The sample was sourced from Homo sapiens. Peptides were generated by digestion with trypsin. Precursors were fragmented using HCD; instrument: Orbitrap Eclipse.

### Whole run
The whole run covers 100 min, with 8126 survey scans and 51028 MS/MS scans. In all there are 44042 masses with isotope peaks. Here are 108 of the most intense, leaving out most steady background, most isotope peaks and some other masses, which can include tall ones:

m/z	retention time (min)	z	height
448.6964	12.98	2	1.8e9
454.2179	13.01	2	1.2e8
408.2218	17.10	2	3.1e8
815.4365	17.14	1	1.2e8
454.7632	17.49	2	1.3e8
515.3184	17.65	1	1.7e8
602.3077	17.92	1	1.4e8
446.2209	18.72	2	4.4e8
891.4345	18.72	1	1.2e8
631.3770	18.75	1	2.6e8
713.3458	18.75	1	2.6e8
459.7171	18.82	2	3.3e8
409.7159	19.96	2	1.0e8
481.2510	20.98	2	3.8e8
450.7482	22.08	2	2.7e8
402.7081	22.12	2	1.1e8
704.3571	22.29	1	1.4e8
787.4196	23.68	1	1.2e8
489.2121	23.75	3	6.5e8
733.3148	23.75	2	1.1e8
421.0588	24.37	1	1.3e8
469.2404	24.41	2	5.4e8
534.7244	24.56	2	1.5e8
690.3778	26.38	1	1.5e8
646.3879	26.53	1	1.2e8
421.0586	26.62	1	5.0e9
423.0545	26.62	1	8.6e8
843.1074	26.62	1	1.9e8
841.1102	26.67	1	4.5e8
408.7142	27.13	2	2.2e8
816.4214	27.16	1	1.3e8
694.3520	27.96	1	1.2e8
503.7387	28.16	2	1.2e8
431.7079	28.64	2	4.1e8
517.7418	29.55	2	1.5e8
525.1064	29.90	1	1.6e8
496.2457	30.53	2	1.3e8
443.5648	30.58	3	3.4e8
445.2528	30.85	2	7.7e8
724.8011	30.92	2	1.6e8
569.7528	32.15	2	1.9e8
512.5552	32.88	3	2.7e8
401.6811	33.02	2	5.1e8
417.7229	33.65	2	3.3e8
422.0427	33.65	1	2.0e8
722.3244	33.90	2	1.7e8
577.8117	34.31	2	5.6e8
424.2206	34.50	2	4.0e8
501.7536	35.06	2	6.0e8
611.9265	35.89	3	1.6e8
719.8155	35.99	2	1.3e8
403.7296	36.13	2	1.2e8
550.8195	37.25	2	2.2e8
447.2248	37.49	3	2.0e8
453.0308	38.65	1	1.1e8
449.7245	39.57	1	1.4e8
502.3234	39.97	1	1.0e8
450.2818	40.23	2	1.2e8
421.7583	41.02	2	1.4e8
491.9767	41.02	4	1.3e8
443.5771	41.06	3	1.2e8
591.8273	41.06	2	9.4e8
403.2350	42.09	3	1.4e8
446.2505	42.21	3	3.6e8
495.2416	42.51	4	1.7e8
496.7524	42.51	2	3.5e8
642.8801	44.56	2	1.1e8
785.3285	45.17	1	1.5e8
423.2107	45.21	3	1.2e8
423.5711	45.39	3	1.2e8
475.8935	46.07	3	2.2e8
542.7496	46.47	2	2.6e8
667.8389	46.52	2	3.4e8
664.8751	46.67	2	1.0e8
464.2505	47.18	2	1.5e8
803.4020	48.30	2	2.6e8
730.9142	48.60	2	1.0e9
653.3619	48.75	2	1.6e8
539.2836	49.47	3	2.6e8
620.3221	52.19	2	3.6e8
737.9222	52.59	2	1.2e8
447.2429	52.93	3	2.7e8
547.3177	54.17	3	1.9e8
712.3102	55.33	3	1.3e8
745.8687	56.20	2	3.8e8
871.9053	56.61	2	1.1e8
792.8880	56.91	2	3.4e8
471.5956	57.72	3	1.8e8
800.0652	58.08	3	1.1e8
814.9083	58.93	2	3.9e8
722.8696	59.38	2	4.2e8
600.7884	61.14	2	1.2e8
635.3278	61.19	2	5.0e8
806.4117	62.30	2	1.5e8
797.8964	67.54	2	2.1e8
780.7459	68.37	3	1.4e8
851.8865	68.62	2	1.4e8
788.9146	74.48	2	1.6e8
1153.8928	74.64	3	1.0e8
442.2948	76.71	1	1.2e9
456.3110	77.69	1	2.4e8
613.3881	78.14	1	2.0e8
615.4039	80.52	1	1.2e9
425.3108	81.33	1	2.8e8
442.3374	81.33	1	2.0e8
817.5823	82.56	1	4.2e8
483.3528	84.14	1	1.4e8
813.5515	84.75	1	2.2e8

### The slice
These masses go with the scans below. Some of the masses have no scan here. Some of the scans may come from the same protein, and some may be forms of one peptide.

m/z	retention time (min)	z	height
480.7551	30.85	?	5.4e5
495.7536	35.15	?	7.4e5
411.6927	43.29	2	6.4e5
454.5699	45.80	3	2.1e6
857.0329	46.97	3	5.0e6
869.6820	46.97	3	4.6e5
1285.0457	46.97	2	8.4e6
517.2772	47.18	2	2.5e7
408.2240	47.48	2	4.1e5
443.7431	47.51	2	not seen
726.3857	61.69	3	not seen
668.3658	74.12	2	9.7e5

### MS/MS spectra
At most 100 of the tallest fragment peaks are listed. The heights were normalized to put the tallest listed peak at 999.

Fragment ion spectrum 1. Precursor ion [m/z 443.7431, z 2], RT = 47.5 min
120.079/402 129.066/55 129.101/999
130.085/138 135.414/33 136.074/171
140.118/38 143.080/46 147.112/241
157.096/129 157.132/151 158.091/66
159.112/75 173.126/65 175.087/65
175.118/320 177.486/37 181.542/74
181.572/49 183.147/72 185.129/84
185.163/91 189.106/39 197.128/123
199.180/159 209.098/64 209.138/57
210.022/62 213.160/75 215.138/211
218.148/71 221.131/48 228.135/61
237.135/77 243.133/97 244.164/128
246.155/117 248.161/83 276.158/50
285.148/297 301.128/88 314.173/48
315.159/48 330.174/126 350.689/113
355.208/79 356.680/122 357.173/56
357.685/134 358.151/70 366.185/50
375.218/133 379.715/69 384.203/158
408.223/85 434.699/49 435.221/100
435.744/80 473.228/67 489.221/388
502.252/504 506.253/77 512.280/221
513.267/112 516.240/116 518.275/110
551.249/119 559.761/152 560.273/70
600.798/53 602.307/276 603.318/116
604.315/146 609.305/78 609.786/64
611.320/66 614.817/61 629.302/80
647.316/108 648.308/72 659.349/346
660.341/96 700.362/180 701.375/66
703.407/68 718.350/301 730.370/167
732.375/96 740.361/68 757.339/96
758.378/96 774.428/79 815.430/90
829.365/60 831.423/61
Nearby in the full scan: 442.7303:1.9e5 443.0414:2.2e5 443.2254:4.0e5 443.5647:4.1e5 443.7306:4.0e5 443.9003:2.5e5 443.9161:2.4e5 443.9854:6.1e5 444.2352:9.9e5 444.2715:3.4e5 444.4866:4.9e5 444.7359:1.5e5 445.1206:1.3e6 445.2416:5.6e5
Explained peaks: imm F 120.079, b2 129.066, y1-H2O 129.101, y1-NH3 130.085, y1 147.112, b3 228.135, y2 276.158, y5^2 330.174, y3 375.218, y6^2 379.715, y7^2 408.223, prec-NH3^2 435.221, y4 512.280, b6 611.320, y5 659.349, b7 740.361, y7 815.430
Peptide matches:
1. AGVFHVEK - near certain, 99%
From: CD44 antigen (CD44, P16070)

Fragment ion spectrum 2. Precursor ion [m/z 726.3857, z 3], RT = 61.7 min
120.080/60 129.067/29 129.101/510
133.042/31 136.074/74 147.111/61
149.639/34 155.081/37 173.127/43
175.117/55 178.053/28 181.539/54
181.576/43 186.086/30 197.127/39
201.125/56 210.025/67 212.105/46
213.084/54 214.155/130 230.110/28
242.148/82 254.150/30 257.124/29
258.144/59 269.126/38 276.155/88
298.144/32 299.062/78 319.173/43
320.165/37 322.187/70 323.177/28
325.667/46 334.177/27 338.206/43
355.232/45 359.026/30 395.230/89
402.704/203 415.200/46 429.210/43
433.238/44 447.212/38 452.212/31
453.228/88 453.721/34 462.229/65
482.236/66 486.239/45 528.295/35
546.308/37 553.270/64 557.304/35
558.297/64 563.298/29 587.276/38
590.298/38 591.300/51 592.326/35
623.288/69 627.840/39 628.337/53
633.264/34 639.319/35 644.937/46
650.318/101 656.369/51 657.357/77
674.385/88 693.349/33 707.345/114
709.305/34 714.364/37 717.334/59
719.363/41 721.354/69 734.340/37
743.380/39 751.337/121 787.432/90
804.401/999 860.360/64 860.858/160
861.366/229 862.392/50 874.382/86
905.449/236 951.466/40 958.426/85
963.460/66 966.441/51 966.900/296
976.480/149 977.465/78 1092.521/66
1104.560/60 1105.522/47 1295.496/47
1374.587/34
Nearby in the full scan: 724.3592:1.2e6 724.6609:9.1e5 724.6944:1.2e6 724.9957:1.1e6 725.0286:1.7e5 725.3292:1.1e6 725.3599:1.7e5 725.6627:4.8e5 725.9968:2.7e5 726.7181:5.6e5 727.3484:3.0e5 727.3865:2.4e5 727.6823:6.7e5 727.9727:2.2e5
Explained peaks: imm Y 136.074, y1 175.117, a2 214.155, b2 242.148, y3 319.173, y6^2 325.667, internal-IGY 334.177, b3-NH3 338.206, b3 355.232, b4-NH3 395.230, y8^2 402.704, internal-TQQA 429.210, y9^2 453.228, y4 482.236, y5 553.270, b5-H2O 557.304, b5-NH3 558.297, y6 650.318, b6-H2O 656.369, b6-NH3 657.357, b6 674.385, y7 707.345, y15-H2O^2 743.380, y8 804.401, y9 905.449, y10 976.480, y11 1104.560
Peptide matches:
1. QIIGYVIGTQQATPGPAYSGR - near certain, 99%
From: Cell adhesion molecule CEACAM5 (CEACAM5, P06731)

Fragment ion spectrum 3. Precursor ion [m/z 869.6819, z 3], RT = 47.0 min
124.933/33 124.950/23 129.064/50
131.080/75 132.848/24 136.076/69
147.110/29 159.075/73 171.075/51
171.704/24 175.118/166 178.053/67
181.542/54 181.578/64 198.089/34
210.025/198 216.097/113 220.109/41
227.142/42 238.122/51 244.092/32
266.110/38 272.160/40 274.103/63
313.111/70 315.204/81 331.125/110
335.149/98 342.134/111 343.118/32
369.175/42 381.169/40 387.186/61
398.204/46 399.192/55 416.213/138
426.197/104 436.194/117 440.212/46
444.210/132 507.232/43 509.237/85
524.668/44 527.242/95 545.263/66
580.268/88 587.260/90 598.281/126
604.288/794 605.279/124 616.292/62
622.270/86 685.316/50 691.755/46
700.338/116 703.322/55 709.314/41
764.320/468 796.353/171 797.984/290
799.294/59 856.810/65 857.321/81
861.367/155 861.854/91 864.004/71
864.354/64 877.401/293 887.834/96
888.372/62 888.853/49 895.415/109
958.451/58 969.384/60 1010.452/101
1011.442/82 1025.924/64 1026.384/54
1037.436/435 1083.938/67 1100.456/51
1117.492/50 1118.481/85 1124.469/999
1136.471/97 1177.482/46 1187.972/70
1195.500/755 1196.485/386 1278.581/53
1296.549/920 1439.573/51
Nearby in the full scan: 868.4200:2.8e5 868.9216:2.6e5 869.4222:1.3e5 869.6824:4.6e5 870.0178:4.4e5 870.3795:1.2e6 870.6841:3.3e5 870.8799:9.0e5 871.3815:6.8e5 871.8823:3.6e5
Explained peaks: imm Y 136.076, y1 175.118, b2-H2O 198.089, b2 216.097, y6 622.270, y7 709.314, y8 796.353, y22^3 797.984, prec-NH3^3 864.004, y9-H2O 877.401, y17^2 887.834, y9 895.415, y18^2 969.384, y10 1010.452, y19^2 1025.924, y22-NH3^2 1187.972, y22^2 1196.485
Peptide matches:
1. TNPEDIYPSNPTDDDVSSGSSSER + a calcium ion in place of two protons (+37.947 Da) (site open) - toss-up, 40%
From: CD44 antigen (CD44, P16070), if the peptide is right

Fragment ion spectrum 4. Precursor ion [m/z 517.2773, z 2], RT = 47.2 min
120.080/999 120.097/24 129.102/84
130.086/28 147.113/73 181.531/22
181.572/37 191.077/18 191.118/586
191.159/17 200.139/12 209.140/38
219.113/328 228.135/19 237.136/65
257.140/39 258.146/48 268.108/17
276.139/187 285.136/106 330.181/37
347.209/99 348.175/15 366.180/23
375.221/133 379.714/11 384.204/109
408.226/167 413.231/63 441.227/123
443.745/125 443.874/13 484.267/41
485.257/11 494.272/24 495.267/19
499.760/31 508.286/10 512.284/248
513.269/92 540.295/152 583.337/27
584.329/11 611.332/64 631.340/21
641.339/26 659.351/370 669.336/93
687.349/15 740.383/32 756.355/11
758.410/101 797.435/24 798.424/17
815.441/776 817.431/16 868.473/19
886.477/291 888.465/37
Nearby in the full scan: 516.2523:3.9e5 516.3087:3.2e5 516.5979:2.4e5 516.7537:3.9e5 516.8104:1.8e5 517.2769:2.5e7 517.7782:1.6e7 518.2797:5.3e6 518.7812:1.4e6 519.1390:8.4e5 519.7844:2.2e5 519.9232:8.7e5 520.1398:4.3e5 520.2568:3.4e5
Compared with scan 1, this peptide measures about 147.07 Da heavier. Recurring here: scan 1's y1, y3, y4, y5, y5^2, y6^2, y7 and y7^2. Moved by the same mass: that scan's b2 to 276.139 (b3 here).
Explained peaks: imm F 120.080, y1-H2O 129.102, y1-NH3 130.086, y1 147.113, a2 191.118, internal-HV-CO 209.140, b2 219.113, internal-AGV 228.135, internal-HV 237.136, internal-FH-CO 257.140, y2-H2O 258.146, b3 276.139, internal-FH 285.136, y5^2 330.181, internal-HVE 366.180, y3 375.221, y6^2 379.714, internal-VFH 384.204, y7^2 408.226, internal-GVFH 441.227, y8^2 443.745, y4-H2O 494.272, y4 512.284, y5-H2O 641.339, y5 659.351, b7-H2O 740.383, b7 758.410, y7-H2O 797.435, y7-NH3 798.424, y7 815.441, y8-H2O 868.473, y8 886.477
Peptide matches:
1. FAGVFHVEK - near certain, 99%
From: CD44 antigen (CD44, P16070)

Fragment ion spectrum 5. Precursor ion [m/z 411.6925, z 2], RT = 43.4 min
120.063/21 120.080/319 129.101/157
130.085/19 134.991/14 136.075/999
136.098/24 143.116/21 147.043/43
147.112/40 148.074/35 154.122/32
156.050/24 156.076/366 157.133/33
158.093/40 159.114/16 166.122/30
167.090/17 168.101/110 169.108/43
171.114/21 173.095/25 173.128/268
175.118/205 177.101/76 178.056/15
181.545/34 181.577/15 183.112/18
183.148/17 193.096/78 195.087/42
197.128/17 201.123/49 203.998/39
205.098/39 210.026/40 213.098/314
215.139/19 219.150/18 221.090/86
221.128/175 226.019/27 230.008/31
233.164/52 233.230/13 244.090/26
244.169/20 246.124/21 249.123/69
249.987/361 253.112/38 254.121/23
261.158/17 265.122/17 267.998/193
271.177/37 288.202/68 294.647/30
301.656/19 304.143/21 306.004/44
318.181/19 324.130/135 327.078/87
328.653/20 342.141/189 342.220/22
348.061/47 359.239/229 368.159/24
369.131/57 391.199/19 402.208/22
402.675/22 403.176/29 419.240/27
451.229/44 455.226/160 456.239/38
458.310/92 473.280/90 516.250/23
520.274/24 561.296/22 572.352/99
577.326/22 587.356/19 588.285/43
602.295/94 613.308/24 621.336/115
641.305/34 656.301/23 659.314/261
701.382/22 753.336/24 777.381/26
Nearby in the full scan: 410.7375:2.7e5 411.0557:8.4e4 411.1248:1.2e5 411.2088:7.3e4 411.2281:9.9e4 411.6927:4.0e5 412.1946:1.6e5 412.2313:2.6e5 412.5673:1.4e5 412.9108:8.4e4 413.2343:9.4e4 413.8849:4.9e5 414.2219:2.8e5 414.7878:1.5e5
Explained peaks: imm F 120.080, imm Y 136.075, y1 156.076, internal-GF-CO 177.101, a2 193.096, y2-H2O 195.087, internal-GF 205.098, y2 213.098, b2 221.090, internal-FI-CO 233.164, internal-FI 261.158, y5^2 301.656, internal-GFI 318.181, y3-H2O 324.130, y3 342.141, b3 368.159, prec-NH3^2 403.176, y4 455.226, y5 602.295, y6-H2O 641.305, y6 659.314
Peptide matches:
1. YGFIEGH - near certain, 99%
From: CD44 antigen (CD44, P16070)

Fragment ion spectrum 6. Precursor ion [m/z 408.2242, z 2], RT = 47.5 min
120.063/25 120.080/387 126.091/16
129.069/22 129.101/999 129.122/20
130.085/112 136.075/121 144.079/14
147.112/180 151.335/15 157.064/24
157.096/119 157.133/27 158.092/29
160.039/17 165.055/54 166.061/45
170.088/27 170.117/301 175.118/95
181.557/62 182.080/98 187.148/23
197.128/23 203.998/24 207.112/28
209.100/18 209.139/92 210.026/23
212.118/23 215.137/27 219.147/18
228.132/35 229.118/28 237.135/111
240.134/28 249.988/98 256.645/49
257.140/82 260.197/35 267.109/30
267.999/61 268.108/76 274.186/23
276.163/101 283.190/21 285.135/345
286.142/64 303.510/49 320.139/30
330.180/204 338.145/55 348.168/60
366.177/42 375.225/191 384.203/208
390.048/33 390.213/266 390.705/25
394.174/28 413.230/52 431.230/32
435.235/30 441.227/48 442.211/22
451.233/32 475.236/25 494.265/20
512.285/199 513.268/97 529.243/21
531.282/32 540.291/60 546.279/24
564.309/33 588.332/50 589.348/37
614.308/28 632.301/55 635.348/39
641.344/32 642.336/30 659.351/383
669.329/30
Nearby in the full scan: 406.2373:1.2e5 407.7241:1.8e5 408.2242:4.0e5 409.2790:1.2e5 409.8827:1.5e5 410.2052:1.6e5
Compared with scan 1, the neutral mass is about 71.04 Da lighter. The peaks in common include scan 1's y1, y3, y4, y5 and y5^2. Moved by the same mass: that scan's b3 to 157.096 (b2 here), b6 to 540.291 (b5 here), b7 to 669.329 (b6 here).
Explained peaks: imm F 120.080, a2 129.101, y1-NH3 130.085, y1 147.112, b2 157.096, internal-HV-CO 209.139, internal-VE 229.118, internal-HV 237.135, y4^2 256.645, internal-FH-CO 257.140, internal-FH 285.135, y5^2 330.180, internal-HVE-H2O 348.168, internal-HVE 366.177, y3 375.225, internal-VFH 384.203, a4 413.230, b4 441.227, y4-H2O 494.265, y4 512.285, b5 540.291, y5-H2O 641.344, y5-NH3 642.336, y5 659.351, b6 669.329
Peptide matches:
1. GVFHVEK - very likely, 90%
From: CD44 antigen (CD44, P16070)

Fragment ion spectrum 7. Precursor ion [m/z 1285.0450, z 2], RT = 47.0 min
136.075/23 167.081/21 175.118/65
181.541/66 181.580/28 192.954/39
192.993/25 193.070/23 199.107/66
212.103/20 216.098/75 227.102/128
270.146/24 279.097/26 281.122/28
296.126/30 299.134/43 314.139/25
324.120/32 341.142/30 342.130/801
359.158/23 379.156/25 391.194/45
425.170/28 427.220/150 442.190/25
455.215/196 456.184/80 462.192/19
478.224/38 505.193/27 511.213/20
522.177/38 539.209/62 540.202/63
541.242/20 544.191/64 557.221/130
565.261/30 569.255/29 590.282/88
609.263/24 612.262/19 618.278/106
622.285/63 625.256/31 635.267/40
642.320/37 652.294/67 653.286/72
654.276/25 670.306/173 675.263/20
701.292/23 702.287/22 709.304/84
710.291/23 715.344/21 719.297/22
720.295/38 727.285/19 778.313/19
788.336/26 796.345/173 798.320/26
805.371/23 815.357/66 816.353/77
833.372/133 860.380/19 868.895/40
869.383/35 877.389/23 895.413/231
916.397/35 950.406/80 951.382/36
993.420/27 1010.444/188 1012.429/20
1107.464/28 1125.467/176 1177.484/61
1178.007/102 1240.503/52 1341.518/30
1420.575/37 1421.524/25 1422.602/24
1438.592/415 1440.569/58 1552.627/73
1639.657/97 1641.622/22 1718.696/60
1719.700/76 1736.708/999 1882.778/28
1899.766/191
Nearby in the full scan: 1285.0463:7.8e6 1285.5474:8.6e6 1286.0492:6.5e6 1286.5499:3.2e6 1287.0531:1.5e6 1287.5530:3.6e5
Explained peaks: imm Y 136.075, y1 175.118, internal-PT 199.107, internal-NP 212.103, b2 216.098, internal-PE 227.102, b3-NH3 296.126, internal-PSN 299.134, internal-PED-H2O 324.120, internal-PED 342.130, y3 391.194, b4-NH3 425.170, b4 442.190, internal-PEDI 455.215, y4 478.224, b5-H2O 539.209, b5-NH3 540.202, internal-PTDDD 544.191, b5 557.221, y5 565.261, internal-PSNPTD 612.262, internal-PEDIY 618.278, y6 622.285, b6-H2O 652.294, b6-NH3 653.286, b6 670.306, y7 709.304, y8 796.345, a7 805.371, b7-H2O 815.357, b7-NH3 816.353, b7 833.372, y9-H2O 877.389, y9 895.413, y18^2 950.406, y10-NH3 993.420, y10 1010.444, y11-H2O 1107.464, y11 1125.467, y22^2 1177.484, y12 1240.503, y13 1341.518, y14-H2O 1420.575, y14 1438.592, y15 1552.627, y16 1639.657, y17-H2O 1718.696, y17-NH3 1719.700, y17 1736.708, y18-NH3 1882.778, y18 1899.766
Peptide matches:
1. TNPEDIYPSNPTDDDVSSGSSSER - near certain, 99%
From: CD44 antigen (CD44, P16070)

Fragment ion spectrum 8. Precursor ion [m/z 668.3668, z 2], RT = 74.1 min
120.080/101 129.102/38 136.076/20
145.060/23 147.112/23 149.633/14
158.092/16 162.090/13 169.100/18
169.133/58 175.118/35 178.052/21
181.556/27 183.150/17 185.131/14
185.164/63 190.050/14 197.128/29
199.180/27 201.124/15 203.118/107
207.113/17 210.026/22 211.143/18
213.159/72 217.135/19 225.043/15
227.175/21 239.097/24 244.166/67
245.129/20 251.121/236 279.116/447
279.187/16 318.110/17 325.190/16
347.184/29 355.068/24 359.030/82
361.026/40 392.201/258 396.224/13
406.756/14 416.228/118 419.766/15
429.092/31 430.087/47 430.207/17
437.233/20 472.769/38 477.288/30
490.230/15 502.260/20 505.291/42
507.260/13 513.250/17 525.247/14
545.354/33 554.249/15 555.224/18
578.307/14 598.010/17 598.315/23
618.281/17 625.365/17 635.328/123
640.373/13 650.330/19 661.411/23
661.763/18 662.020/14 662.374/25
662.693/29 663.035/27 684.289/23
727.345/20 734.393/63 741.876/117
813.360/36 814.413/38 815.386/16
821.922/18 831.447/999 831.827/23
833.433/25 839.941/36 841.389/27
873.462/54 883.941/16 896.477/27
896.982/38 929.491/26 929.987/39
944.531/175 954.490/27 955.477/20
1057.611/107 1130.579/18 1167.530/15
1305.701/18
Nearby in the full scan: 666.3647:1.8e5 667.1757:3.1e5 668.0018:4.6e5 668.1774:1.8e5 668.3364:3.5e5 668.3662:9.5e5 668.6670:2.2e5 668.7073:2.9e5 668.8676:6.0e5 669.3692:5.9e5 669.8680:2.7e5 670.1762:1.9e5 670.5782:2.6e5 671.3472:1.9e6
Explained peaks: imm F 120.080, y1-NH3 158.092, internal-PV-CO 169.133, y1 175.118, internal-LP-CO 183.150, internal-PV 197.128, internal-IL-CO 199.180, internal-LP 211.143, internal-MI-CO 217.135, internal-IL 227.175, internal-MI 245.129, a2 251.121, b2 279.116, b3 392.201, internal-PVGAA 396.224, y8^2 416.228, y9^2 472.769, a4 477.288, b4 505.291, y4 507.260, y5 578.307, y6 635.328, y7 734.393, y8-NH3 814.413, y8 831.447, y9 944.531, y10 1057.611
Peptide matches:
1. FMILPVGAANFR - near certain, 99%
From: Alpha-enolase (ENO1, P06733)

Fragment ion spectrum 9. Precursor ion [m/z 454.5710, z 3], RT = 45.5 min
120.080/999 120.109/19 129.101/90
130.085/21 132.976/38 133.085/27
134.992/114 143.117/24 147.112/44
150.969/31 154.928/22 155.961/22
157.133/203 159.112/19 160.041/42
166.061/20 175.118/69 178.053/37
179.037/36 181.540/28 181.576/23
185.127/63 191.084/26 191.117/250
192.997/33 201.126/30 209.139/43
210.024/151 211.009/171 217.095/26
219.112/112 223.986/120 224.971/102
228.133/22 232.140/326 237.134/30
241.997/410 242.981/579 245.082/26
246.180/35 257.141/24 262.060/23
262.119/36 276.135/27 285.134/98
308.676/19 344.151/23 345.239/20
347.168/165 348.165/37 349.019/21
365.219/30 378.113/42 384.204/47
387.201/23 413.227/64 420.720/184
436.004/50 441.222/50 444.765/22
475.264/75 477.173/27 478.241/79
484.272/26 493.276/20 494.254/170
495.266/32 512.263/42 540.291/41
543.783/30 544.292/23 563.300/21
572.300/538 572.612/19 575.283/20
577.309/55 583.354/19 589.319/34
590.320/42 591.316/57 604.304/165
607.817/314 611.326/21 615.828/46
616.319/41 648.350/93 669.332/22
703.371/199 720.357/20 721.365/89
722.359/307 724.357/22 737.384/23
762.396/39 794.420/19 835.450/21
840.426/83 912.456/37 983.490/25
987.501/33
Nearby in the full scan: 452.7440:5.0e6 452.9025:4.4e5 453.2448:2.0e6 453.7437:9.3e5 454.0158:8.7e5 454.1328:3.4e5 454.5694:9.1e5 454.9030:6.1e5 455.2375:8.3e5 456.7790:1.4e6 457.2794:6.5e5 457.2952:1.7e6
Relative to scan 4, the neutral mass is about 328.15 Da heavier. Shared peaks include that scan's b2 and b3. Shifted by that mass, divided by the ion's charge: that scan's y1 to 475.264 (y4 here), y3 to 703.371 (y6 here), y4 to 840.426 (y7 here), y5 to 987.501 (y8 here), y5^2 to 494.254 (y8^2 here).
Explained peaks: imm F 120.080, y1 175.118, a2 191.117, internal-HV-CO 209.139, b2 219.112, internal-AGV 228.133, y2 232.140, internal-HV 237.134, internal-FH-CO 257.141, b3 276.135, internal-FH 285.134, y3 347.168, internal-VFH 384.204, y7^2 420.720, internal-GVFH 441.222, y4 475.264, y8^2 494.254, y9^2 543.783, y10-H2O^2 563.300, y10^2 572.300, y5 604.304, y11^2 607.817, y6 703.371, y7 840.426, y8 987.501
Peptide matches:
1. FAGVFHVEKN[Deamidated]GR - near certain, 99%
From: CD44 antigen (CD44, P16070)

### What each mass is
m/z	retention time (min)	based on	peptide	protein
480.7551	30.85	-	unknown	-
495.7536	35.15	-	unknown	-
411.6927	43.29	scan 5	YGFIEGH	CD44
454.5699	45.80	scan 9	FAGVFHVEKN[Deamidated]GR	CD44
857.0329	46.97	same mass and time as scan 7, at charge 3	TNPEDIYPSNPTDDDVSSGSSSER	CD44
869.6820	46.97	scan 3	TNPEDIYPSNPTDDDVSSGSSSER + a calcium ion in place of two protons (+37.947 Da) (site open) (only a guess)	CD44, if the peptide is right
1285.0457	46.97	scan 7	TNPEDIYPSNPTDDDVSSGSSSER	CD44
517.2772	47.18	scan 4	FAGVFHVEK	CD44
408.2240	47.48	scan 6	GVFHVEK	CD44
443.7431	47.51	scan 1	AGVFHVEK	CD44
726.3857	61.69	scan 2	QIIGYVIGTQQATPGPAYSGR	CEACAM5
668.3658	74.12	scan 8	FMILPVGAANFR	ENO1

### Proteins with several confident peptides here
- Scans 1, 4, 5, 6, 7 and 9: 6 peptides of CD44 antigen (CD44, P16070). These scans cover residues 30-41, 79-85 and 163-186 of its 742 residues. Scan 3 may belong here too.